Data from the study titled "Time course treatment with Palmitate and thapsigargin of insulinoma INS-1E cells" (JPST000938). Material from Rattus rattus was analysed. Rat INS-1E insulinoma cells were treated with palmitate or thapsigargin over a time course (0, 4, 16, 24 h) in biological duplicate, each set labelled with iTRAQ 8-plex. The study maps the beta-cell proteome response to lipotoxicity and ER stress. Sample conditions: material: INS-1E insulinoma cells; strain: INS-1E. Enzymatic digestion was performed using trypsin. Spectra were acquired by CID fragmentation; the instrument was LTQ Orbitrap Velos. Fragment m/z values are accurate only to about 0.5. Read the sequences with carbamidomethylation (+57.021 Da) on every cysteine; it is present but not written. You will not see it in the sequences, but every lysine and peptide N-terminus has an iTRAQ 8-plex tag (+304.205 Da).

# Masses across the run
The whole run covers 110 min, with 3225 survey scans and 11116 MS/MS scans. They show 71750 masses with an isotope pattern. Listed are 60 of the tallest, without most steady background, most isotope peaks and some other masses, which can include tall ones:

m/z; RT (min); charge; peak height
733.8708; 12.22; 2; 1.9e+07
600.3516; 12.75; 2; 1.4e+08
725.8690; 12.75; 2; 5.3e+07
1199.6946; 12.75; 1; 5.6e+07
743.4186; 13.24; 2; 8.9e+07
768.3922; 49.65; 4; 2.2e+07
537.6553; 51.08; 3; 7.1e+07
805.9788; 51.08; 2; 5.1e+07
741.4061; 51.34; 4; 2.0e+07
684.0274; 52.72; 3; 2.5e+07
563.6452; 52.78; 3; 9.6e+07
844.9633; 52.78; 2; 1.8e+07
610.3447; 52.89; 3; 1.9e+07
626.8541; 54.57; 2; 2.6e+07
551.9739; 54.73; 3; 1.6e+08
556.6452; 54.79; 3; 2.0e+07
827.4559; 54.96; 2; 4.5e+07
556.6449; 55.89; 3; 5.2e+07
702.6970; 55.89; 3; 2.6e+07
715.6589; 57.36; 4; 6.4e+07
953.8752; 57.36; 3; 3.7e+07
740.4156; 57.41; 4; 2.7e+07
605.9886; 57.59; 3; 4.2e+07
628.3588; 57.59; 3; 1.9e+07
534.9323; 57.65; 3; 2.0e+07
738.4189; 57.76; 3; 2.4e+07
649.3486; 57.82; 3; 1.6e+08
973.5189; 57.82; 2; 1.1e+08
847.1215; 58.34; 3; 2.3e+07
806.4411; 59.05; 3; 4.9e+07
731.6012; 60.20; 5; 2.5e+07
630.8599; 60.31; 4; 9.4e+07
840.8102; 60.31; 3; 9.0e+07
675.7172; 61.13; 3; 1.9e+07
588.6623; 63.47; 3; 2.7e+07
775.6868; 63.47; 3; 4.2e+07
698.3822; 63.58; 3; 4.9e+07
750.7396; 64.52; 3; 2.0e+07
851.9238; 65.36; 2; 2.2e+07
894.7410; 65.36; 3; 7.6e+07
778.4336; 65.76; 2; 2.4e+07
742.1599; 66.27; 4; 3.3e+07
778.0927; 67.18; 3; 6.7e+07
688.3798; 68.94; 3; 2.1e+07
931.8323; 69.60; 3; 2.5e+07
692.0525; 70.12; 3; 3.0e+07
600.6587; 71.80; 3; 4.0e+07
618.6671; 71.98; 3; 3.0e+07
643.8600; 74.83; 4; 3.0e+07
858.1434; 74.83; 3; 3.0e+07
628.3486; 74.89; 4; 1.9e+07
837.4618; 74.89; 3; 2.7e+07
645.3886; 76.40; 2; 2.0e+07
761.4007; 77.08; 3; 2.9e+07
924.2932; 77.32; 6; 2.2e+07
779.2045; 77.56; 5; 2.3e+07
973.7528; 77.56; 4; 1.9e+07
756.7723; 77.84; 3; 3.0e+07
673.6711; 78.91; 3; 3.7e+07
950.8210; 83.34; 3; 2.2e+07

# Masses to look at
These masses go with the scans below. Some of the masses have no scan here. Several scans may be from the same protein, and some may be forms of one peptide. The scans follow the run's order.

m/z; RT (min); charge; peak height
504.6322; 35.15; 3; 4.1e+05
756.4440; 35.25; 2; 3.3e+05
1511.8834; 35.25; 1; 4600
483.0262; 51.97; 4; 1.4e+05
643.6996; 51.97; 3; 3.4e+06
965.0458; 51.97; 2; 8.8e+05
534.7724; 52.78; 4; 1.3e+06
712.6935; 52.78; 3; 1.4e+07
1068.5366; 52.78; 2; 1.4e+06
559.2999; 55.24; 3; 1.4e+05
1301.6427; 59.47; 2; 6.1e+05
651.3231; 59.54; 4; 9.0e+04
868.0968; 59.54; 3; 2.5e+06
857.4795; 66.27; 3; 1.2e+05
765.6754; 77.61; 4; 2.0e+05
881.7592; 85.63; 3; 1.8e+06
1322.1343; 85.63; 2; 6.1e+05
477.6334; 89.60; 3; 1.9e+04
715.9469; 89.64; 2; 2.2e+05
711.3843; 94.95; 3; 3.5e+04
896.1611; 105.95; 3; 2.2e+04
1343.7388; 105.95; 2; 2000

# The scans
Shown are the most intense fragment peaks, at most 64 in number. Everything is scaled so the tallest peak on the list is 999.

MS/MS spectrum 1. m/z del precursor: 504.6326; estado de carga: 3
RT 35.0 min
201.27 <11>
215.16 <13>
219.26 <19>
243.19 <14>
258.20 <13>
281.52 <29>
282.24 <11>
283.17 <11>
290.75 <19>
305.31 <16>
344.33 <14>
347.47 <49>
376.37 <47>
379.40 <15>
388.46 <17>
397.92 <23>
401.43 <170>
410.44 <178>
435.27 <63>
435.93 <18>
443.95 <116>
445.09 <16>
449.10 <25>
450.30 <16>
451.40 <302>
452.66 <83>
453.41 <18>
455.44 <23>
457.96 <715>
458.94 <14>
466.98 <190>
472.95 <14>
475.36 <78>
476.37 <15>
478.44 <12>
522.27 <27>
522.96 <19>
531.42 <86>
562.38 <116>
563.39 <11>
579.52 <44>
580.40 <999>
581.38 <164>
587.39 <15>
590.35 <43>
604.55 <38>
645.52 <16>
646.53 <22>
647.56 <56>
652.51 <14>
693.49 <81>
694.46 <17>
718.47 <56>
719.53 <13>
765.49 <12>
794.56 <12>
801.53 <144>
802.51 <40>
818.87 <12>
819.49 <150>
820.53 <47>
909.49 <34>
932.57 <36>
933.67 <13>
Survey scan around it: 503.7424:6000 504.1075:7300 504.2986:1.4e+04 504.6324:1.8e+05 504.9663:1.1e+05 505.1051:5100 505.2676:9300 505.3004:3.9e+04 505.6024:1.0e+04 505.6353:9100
Fragment annotation:
ion	m/z
y1 +K	451.40
y2 +E	580.40
y3 +I	693.49
y3^2+	347.47
y4^2+ +T	397.92
b1 +A	376.37
b2 +V	475.36
b3 +D	590.35
b4 +Q	718.47
b5 +T	819.49
b5^2+	410.44
b6 +I	932.57
b6^2+	466.98
b7^2+ +E	531.42
b5-H2O	801.53
b5-H2O^2+	401.43
b6-H2O^2+	457.96
a3 or y2-H2O	562.38
b2 isotope	476.37
y2 isotope	581.38
y3 isotope	694.46
b4 isotope	719.53
b5 isotope	820.53
b6 isotope	933.67
Proposed peptide: AVDQTIEK (prob. 99%)
From: Lysosome membrane protein 2 (Scarb2, P27615, Rattus norvegicus)

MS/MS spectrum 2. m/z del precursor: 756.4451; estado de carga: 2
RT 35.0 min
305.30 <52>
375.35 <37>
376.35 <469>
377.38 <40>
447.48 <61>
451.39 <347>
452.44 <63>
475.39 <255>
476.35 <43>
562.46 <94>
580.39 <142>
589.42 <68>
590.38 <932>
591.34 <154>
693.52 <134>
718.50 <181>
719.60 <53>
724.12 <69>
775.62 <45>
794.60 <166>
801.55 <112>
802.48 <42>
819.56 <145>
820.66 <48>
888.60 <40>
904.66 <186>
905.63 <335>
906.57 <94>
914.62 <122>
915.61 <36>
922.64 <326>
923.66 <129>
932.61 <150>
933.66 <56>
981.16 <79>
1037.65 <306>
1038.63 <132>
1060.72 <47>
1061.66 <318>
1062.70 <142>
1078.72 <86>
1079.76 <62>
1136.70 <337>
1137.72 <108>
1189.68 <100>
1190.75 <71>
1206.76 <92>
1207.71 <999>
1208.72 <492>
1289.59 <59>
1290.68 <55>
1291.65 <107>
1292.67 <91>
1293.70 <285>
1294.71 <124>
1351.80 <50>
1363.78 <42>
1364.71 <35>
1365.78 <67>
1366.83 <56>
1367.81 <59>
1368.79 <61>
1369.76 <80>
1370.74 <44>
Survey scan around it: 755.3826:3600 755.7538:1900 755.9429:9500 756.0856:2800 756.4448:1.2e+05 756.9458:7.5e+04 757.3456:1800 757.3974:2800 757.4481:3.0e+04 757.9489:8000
The same neutral mass as scan 1, in a different charge state and at about the same time. Recurring here: that scan's b2, b3, b4, b5, b6, y1, y2 and y3.
Fragment annotation:
ion	m/z
y1 +K	451.39
y2 +E	580.39
y3 +I	693.52
y4 +T	794.60
y5 +Q	922.64
y6 +D	1037.65
y7 +V	1136.70
b1 +A	376.35
b2 +V	475.39
b3 +D	590.38
b4 +Q	718.50
b5 +T	819.56
b6 +I	932.61
b7 +E	1061.66
y5-NH3	905.63
b5-H2O	801.55
b6-H2O	914.62
a2	447.48
a3 or y2-H2O	562.46
y5-H2O or a6	904.66
b1 isotope	377.38
y1 isotope	452.44
b2 isotope	476.35
b3 isotope	591.34
b4 isotope	719.60
b5 isotope	820.66
y5-NH3 isotope	906.57
y5 isotope	923.66
b6 isotope	933.66
y6 isotope	1038.63
b7 isotope	1062.70
y7 isotope	1137.72
Proposed peptide: AVDQTIEK (prob. 99%)
From: Lysosome membrane protein 2 (Scarb2, P27615, Rattus norvegicus)

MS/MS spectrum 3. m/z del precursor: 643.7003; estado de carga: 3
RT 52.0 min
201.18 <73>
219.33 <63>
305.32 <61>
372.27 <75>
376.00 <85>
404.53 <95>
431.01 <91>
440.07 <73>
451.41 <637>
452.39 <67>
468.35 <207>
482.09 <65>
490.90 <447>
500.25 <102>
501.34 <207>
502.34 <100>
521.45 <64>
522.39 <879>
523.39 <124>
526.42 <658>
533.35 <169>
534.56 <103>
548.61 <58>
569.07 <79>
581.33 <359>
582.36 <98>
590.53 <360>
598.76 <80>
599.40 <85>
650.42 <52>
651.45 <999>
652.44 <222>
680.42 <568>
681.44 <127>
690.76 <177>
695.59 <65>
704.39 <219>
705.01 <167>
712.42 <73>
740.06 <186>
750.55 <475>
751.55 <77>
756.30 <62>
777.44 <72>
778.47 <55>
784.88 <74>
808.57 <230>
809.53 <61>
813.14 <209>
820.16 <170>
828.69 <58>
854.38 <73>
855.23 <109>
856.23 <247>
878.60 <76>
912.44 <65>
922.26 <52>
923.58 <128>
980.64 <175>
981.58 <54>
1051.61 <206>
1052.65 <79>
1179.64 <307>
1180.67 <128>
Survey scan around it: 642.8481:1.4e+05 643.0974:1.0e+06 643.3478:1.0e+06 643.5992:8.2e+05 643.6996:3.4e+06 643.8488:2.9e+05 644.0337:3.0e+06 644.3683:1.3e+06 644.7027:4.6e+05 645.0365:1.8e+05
Fragment annotation:
ion	m/z
y1 +K	451.41
y2 +A	522.39
y3 +E	651.45
y4 +V	750.55
y4^2+	376.00
y5 +Q	878.60
b1 +Y	468.35
b3 +LV	680.42
b4 +Q	808.57
b5 +D	923.58
b6 +G	980.64
b6^2+	490.90
b7 +A	1051.61
b7^2+	526.42
b8 +Q	1179.64
b8^2+	590.53
b10^2+ +VE	704.39
b11^2+ +A	740.06
b10-H2O^2+	695.59
b2 or b8-H2O^2+	581.33
y1 isotope	452.39
y2 isotope	523.39
b3 isotope	681.44
y4 isotope	751.55
b4 isotope	809.53
b6 isotope	981.58
b7 isotope	1052.65
b8 isotope	1180.67
Proposed peptide: YLVQDGAQVEAK (prob. 99%)
From: Ankyrin-3 (Ank3, O70511, Rattus norvegicus)

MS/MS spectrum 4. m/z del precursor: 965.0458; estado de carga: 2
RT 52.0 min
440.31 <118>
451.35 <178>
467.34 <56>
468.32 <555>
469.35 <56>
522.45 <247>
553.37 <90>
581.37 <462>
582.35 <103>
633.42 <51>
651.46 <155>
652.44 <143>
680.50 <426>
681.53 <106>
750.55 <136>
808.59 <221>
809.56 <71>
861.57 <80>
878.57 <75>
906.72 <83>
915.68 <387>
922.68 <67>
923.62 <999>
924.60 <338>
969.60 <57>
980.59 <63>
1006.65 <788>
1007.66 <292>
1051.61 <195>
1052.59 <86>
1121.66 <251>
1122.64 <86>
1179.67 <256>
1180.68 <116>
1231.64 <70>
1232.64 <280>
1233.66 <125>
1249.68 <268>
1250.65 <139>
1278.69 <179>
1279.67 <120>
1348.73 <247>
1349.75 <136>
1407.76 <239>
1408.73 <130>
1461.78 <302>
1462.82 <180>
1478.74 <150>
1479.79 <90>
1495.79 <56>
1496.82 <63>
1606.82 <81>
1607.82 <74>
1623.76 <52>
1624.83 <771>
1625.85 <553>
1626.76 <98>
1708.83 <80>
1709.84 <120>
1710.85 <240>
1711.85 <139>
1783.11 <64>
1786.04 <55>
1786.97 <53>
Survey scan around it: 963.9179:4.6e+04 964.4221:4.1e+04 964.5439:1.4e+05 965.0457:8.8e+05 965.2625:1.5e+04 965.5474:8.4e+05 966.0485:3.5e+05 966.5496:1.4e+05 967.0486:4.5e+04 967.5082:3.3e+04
The same neutral mass as scan 3, at another charge and at about the same time. Shared peaks include that scan's b6, b7, b8, y1, y2, y3, y4 and y5.
Fragment annotation:
ion	m/z
y1 +K	451.35
y2 +A	522.45
y3 +E	651.46
y4 +V	750.55
y5 +Q	878.57
y7 +GA	1006.65
y8 +D	1121.66
y9 +Q	1249.68
y10 +V	1348.73
y11 +L	1461.78
b1 +Y	468.32
b2 +L	581.37
b3 +V	680.50
b4 +Q	808.59
b5 +D	923.62
b6 +G	980.59
b7 +A	1051.61
b8 +Q	1179.67
b9 +V	1278.69
b10 +E	1407.76
b11 +A	1478.74
y3-H2O	633.42
y5-NH3	861.57
y9-H2O	1231.64
y9-NH3	1232.64
a1	440.31
a2	553.37
b1 isotope	469.35
b2 isotope	582.35
b3 isotope	681.53
b4 isotope	809.56
b5 isotope	924.60
y7 isotope	1007.66
b7 isotope	1052.59
y8 isotope	1122.64
b8 isotope	1180.68
y9-NH3 isotope	1233.66
y9 isotope	1250.65
b9 isotope	1279.67
y10 isotope	1349.75
b10 isotope	1408.73
y11 isotope	1462.82
b11 isotope	1479.79
Proposed peptide: YLVQDGAQVEAK (prob. 99%)
From: Ankyrin-3 (Ank3, O70511, Rattus norvegicus)

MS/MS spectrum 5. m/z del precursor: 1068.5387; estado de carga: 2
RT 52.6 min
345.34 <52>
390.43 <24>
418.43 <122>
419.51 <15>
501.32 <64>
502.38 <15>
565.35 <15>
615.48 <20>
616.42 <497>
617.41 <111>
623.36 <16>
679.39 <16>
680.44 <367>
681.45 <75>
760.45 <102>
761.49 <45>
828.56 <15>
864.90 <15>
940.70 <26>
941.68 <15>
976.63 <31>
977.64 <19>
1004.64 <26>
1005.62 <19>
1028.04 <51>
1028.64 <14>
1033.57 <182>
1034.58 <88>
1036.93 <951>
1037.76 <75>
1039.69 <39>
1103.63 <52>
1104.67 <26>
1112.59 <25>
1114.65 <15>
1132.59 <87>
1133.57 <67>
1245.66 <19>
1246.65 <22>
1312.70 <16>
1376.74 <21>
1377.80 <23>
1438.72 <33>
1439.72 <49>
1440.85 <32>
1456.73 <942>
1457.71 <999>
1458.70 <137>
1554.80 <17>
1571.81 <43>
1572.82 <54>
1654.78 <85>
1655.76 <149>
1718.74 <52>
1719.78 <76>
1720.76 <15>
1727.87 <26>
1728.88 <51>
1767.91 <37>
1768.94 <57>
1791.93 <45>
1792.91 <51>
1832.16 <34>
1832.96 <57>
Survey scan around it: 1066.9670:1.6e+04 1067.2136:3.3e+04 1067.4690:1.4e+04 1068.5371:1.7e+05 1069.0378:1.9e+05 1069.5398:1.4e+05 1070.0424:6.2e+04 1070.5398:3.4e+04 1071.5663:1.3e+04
Fragment annotation:
ion	m/z
y3 +VAR	345.34
y5 +YD	623.36
y6 +H	760.45
y9 +GSE	1033.57
y10 +V	1132.59
y13 +PNI	1456.73
y14 +D	1571.81
y15 +M(ox)	1718.74
b1 +I	418.43
b2 +M(ox)	565.35
b3 +D	680.44
b6 +PNI	1004.64
b7 +V	1103.63
b10 +GSE	1376.74
b13 +HYD	1791.93
y13-H2O	1438.72
y13-NH3	1439.72
y14-NH3	1554.80
a1	390.43
b1 isotope	419.51
b3 isotope	681.45
y6 isotope	761.49
b6 isotope	1005.62
y9 isotope	1034.58
b7 isotope	1104.67
y10 isotope	1133.57
y13-NH3 isotope	1440.85
y13 isotope	1457.71
b13 isotope	1792.91
Proposed peptide: IM(ox)DPNIVGSEHYDVAR (prob. 99%)
From: ATP synthase F(1) complex catalytic subunit beta, mitochondrial (Atp5f1b, P10719, Rattus norvegicus)

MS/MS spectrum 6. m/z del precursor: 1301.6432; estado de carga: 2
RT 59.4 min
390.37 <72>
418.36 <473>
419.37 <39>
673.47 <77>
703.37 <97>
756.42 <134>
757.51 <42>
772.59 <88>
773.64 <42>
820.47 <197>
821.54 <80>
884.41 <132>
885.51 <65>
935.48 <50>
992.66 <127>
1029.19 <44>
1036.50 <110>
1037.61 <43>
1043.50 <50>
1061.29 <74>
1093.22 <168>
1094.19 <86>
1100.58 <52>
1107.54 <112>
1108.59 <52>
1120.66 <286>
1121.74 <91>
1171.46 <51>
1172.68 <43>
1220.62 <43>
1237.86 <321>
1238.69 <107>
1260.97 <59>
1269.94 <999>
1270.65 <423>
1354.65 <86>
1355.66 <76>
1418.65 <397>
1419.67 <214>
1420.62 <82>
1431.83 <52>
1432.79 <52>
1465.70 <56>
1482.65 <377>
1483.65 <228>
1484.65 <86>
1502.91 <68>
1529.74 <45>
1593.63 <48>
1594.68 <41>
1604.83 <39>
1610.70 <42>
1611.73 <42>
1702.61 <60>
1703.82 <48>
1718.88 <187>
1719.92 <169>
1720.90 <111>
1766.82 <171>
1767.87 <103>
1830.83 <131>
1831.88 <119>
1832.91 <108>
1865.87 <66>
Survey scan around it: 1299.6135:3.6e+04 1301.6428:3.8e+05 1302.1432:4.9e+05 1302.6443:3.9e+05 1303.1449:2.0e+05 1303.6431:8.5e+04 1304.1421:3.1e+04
Fragment annotation:
ion	m/z
y7	884.41
y9 +TD	1100.58
y10 +A	1171.46
y13 +PTL	1482.65
y14 +Q	1610.70
y16 +GY	1830.83
y20^2+	1093.22
b1 +I	418.36
b4 +PSA	673.47
b5 +V	772.59
b7 +GY	992.66
b8 +Q	1120.66
b11 +PTL	1431.83
b12 +A	1502.91
b14 +TD	1718.88
b15 +M(ox)	1865.87
y13-NH3	1465.70
y14-NH3	1593.63
a1	390.37
b1 isotope	419.37
b5 isotope	773.64
y7 isotope	885.51
b8 isotope	1121.74
b11 isotope	1432.79
y13 isotope	1483.65
y14-NH3 isotope	1594.68
y14 isotope	1611.73
b14 isotope	1719.92
y16 isotope	1831.88
Proposed peptide: IPSAVGYQPTLATDM(ox)GTM(ox)QER (prob. 90%)
From: ATP synthase F(1) complex catalytic subunit beta, mitochondrial (Atp5f1b, P10719, Rattus norvegicus)

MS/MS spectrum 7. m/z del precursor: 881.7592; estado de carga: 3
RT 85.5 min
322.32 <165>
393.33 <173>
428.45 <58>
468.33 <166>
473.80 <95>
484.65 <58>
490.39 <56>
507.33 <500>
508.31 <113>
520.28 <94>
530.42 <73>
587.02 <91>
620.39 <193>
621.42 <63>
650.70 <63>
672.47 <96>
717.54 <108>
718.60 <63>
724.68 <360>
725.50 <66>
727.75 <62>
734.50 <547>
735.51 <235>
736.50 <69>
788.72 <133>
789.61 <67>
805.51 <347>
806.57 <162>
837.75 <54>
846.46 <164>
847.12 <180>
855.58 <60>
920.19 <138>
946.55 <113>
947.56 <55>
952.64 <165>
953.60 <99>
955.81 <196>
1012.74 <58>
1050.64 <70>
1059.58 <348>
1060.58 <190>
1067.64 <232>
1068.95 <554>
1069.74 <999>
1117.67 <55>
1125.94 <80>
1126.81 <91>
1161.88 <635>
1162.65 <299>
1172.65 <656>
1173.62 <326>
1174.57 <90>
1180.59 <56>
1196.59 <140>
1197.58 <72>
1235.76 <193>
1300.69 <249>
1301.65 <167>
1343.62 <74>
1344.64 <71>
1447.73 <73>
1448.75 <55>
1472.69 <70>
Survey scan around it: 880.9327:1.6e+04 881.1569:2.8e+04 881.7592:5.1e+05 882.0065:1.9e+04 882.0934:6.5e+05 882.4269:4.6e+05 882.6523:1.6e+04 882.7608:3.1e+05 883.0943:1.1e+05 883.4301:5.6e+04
Fragment annotation:
ion	m/z
y2 +FR	322.32
y3 +A	393.33
y4 +N	507.33
y5 +L	620.39
y6 +N	734.50
y7 +A	805.51
y8 +F	952.64
y9 +D	1067.64
y10 +E	1196.59
y11 +F	1343.62
b1 +Y	468.33
b5^2+	473.80
b6 +L	1059.58
b6^2+	530.42
b7 +I	1172.65
b7^2+	587.02
b8 +Q	1300.69
b9 +F	1447.73
b9^2+	724.68
b11^2+ +ED	846.46
b12^2+ +F	920.19
b13^2+ +A	955.81
b14^2+ +N	1012.74
b15^2+ +L	1068.95
b16^2+ +N	1125.94
b17^2+ +A	1161.88
y4-NH3	490.39
y6-NH3	717.54
y9-NH3	1050.64
b3 or y11^2+	672.47
b5 or b13-H2O^2+	946.55
y4 isotope	508.31
y5 isotope	621.42
y6-NH3 isotope	718.60
y6 isotope	735.51
y7 isotope	806.57
y8 isotope	953.60
b6 isotope	1060.58
b7 isotope	1173.62
y10 isotope	1197.58
b8 isotope	1301.65
y11 isotope	1344.64
b9 isotope	1448.75
Proposed peptide: YGM(ox)NCLIQFEDFANLNAFR (prob. 99%)
From: NADP-dependent malic enzyme (Me1, P13697, Rattus norvegicus)

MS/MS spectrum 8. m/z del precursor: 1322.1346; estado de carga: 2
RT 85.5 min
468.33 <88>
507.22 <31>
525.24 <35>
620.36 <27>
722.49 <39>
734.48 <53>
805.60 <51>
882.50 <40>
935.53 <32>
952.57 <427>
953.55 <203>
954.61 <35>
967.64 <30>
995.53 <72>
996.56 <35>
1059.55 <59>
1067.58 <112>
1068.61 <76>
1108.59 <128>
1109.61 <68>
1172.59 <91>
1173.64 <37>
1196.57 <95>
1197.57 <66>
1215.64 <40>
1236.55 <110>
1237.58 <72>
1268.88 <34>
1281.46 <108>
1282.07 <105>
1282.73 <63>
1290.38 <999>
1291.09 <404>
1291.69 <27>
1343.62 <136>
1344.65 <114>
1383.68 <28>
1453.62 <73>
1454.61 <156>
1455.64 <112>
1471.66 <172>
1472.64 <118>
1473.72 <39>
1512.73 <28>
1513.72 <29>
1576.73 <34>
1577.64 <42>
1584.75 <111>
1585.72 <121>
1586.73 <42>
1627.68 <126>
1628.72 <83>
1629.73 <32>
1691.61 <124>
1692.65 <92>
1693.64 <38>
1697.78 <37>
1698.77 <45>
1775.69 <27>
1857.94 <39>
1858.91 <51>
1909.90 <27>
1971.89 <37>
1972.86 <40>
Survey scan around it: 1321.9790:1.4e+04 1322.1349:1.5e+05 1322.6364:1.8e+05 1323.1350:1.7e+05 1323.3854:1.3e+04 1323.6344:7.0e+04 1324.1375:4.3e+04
The same neutral mass as scan 7, in a different charge state and at about the same time. The peaks in common include scan 7's b7, y5, y6, y7, y8, y9, y10 and y11.
Fragment annotation:
ion	m/z
y5	620.36
y6 +N	734.48
y7 +A	805.60
y8 +F	952.57
y9 +D	1067.58
y10 +E	1196.57
y11 +F	1343.62
y12 +Q	1471.66
y13 +I	1584.75
y14 +L	1697.78
y15 +C	1857.94
y16 +N	1971.89
b1 +Y	468.33
b6	1059.55
b7 +I	1172.59
b10 +QFE	1576.73
b13 +DFA	1909.90
y8-NH3	935.53
y12-H2O	1453.62
y12-NH3	1454.61
b8-H2O	1282.73
y8 isotope	953.55
y9 isotope	1068.61
b7 isotope	1173.64
y10 isotope	1197.57
y11 isotope	1344.65
y12-NH3 isotope	1455.64
y12 isotope	1472.64
y13 isotope	1585.72
y14 isotope	1698.77
y15 isotope	1858.91
y16 isotope	1972.86
Proposed peptide: YGM(ox)NCLIQFEDFANLNAFR (prob. 99%)
From: NADP-dependent malic enzyme (Me1, P13697, Rattus norvegicus)

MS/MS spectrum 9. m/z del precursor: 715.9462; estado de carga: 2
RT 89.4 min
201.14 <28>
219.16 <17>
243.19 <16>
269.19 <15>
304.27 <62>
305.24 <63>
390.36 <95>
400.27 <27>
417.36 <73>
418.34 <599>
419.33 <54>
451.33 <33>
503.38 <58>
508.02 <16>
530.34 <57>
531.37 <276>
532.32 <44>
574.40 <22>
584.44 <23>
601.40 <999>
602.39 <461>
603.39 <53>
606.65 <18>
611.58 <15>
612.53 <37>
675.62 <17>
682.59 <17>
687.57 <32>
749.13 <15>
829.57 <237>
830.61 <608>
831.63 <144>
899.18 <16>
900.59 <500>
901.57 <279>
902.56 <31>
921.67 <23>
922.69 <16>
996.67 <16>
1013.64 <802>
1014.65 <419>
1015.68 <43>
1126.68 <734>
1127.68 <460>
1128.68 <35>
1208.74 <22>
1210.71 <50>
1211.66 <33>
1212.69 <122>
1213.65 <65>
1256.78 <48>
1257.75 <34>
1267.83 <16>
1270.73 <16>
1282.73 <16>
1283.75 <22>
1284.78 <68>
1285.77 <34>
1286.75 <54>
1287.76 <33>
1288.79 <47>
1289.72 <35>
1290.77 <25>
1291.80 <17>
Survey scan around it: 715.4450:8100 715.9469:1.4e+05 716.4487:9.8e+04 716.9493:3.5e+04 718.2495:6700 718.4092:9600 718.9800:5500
Fragment annotation:
ion	m/z
y2 +ER	304.27
y3 +L	417.36
y4 +L	530.34
y5 +A	601.40
y7 +LD	829.57
y8 +A	900.59
y9 +L	1013.64
b1 +L	418.34
b2 +L	531.37
b5 +ALD	830.61
b9	1256.78
y3-NH3	400.27
a1	390.36
a2	503.38
a3	574.40
a4	687.57
b1 isotope	419.33
b2 isotope	532.32
b5 isotope	831.63
b9 isotope	1257.75
Proposed peptide: LLALDALLER (prob. 99%)
From: tRNA (32-2'-O)-methyltransferase regulator THADA (Thada, A0ABK0L617, Rattus norvegicus)

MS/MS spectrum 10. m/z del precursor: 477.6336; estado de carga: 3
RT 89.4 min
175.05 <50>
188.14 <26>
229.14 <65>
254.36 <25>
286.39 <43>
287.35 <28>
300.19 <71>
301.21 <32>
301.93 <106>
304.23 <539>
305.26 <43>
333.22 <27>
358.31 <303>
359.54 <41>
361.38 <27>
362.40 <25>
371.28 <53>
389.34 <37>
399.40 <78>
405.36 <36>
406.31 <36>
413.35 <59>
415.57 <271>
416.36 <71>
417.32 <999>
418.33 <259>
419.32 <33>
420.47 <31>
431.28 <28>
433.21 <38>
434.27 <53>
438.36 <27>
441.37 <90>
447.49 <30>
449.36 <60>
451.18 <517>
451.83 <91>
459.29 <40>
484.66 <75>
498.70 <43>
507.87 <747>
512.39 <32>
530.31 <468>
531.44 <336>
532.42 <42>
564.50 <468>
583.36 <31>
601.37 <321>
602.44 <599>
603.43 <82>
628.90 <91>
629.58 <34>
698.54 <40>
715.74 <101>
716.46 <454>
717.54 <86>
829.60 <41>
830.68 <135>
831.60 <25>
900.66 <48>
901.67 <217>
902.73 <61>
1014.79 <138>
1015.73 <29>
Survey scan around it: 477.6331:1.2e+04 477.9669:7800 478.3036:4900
The same neutral mass as scan 9, in a different charge state and at about the same time. Shared peaks include scan 9's b5, y2, y3, y4, y5, y7 and y8.
Fragment annotation:
ion	m/z
y2 +ER	304.23
y3 +L	417.32
y4 +L	530.31
y5 +A	601.37
y6 +D	716.46
y7 +L	829.60
y7^2+	415.57
y8 +A	900.66
b3 +LLA	602.44
b4 +L	715.74
b5 +D	830.68
b6 +A	901.67
b7 +L	1014.79
b8^2+ +L	564.50
b9^2+ +E	628.90
y4-H2O	512.39
b4^2+ or y6^2+	358.31
y8^2+ or b6^2+	451.18
b3 isotope	603.43
y6 isotope	717.54
b5 isotope	831.60
b6 isotope	902.73
b7 isotope	1015.73
Proposed peptide: LLALDALLER (prob. 99%)
From: tRNA (32-2'-O)-methyltransferase regulator THADA (Thada, A0ABK0L617, Rattus norvegicus)

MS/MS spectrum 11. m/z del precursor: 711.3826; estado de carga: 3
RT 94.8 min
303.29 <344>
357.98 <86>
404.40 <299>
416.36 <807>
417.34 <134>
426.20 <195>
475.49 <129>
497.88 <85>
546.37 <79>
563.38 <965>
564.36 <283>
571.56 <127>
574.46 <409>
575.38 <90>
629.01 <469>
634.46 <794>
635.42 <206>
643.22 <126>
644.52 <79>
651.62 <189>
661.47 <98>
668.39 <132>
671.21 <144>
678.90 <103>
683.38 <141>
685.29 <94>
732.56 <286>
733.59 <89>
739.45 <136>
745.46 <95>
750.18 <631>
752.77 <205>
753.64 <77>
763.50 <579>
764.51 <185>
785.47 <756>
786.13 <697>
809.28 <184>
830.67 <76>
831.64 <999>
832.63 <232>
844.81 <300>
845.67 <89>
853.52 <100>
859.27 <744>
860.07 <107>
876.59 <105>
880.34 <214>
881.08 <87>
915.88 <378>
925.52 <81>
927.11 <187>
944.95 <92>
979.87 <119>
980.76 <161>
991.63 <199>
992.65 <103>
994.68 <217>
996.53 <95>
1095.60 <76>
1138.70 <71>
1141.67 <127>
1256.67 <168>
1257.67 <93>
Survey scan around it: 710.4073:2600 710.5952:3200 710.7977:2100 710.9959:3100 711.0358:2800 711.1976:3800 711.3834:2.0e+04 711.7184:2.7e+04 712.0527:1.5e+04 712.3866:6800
Fragment annotation:
ion	m/z
y2 +QR	303.29
y3 +L	416.36
y4 +F	563.38
y5 +A	634.46
y6 +E	763.50
y7 +L	876.59
y8 +D	991.63
y9 +M(ox)	1138.70
y10^2+ +Y	651.62
b1 +V	404.40
b2 +A	475.49
b3 +V	574.46
b4 +S	661.47
b5 +A	732.56
b6 +V	831.64
b7 +Y	994.68
b8 +M(ox)	1141.67
b8^2+	571.56
b9 +D	1256.67
b9^2+	629.01
b11^2+ +LE	750.18
b12^2+ +A	785.47
b13^2+ +F	859.27
b14^2+ +L	915.88
b15^2+ +Q	979.87
y4-NH3	546.37
y6-H2O	745.46
b4-NH3	644.52
y3 isotope	417.34
y4 isotope	564.36
b3 isotope	575.38
y5 isotope	635.42
b5 isotope	733.59
y6 isotope	764.51
b6 isotope	832.63
y8 isotope	992.65
b9 isotope	1257.67
Proposed peptide: VAVSAVYM(ox)DLEAFLQR (prob. 99%)
From: Exopolyphosphatase PRUNE1 (Prune1, Q6AYG3, Rattus norvegicus)

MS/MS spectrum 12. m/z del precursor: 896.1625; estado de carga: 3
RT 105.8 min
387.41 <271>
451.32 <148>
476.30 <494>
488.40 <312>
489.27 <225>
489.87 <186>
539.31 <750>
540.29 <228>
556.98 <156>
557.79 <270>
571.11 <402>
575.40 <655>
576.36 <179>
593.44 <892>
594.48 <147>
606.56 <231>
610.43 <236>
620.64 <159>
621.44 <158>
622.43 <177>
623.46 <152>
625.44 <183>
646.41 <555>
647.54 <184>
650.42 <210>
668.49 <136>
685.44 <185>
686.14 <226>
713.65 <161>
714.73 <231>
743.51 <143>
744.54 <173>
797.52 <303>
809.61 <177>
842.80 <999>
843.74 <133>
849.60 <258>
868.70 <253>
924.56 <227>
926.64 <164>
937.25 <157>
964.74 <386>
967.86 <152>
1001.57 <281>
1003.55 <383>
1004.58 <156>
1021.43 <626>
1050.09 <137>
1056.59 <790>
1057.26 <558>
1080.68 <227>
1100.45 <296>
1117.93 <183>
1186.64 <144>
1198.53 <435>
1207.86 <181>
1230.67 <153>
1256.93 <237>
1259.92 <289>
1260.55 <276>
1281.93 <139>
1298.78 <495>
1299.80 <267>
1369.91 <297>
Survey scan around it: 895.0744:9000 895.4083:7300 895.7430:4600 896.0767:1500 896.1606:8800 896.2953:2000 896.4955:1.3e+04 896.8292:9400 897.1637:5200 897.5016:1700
Fragment annotation:
ion	m/z
y3 +LVR	387.41
y4 +T	488.40
y5 +S	575.40
y6 +A	646.41
y9 +EDI	1003.55
y11 +NL	1230.67
b2 +GN	476.30
b6	1001.57
b9 +LAL	1298.78
b10 +A	1369.91
b13^2+ +SNL	842.80
b15^2+ +ED	964.74
b16^2+ +I	1021.43
b17^2+ +A	1056.59
b18^2+ +S	1100.45
b21^2+ +TLV	1256.93
y5 isotope	576.36
y6 isotope	647.54
y9 isotope	1004.58
b9 isotope	1299.80
Proposed peptide: GNPPLW(diox)LALASNLEDIASTLVR (prob. 85%) / anything else (prob. 15%)
From: Ankyrin repeat and FYVE domain containing 1 (Ankfy1, A0A8I5Y6Q8, Rattus norvegicus)

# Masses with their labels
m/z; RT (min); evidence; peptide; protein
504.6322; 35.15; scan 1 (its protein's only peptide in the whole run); AVDQTIEK; Scarb2 (rests on one peptide)
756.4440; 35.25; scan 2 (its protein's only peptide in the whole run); AVDQTIEK; Scarb2 (rests on one peptide)
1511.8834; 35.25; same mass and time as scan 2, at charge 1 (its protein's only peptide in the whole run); AVDQTIEK; Scarb2 (rests on one peptide)
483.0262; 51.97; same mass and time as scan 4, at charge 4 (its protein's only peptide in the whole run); YLVQDGAQVEAK; Ank3 (rests on one peptide)
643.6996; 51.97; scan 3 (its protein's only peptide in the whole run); YLVQDGAQVEAK; Ank3 (rests on one peptide)
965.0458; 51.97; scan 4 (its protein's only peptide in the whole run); YLVQDGAQVEAK; Ank3 (rests on one peptide)
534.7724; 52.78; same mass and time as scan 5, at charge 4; IM(ox)DPNIVGSEHYDVAR; Atp5f1b
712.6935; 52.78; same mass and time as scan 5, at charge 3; IM(ox)DPNIVGSEHYDVAR; Atp5f1b
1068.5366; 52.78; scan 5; IM(ox)DPNIVGSEHYDVAR; Atp5f1b
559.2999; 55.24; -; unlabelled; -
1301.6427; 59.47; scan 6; IPSAVGYQPTLATDM(ox)GTM(ox)QER; Atp5f1b
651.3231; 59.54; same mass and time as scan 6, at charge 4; IPSAVGYQPTLATDM(ox)GTM(ox)QER; Atp5f1b
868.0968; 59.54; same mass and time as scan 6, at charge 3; IPSAVGYQPTLATDM(ox)GTM(ox)QER; Atp5f1b
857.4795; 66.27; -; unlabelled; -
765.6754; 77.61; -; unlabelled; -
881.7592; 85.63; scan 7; YGM(ox)NCLIQFEDFANLNAFR; Me1
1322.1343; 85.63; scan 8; YGM(ox)NCLIQFEDFANLNAFR; Me1
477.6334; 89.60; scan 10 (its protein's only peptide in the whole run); LLALDALLER; Thada (rests on one peptide)
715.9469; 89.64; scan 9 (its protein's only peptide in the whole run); LLALDALLER; Thada (rests on one peptide)
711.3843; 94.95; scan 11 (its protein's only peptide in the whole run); VAVSAVYM(ox)DLEAFLQR; Prune1 (rests on one peptide)
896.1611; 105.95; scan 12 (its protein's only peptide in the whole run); GNPPLW(diox)LALASNLEDIASTLVR; Ankfy1 (rests on one peptide)
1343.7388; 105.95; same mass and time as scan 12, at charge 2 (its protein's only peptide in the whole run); GNPPLW(diox)LALASNLEDIASTLVR; Ankfy1 (rests on one peptide)

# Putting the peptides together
- Scans 5 and 6: 2 peptides of ATP synthase F(1) complex catalytic subunit beta, mitochondrial (Atp5f1b, P10719, Rattus norvegicus). These scans cover residues 325-345 and 407-422 of its 529 residues.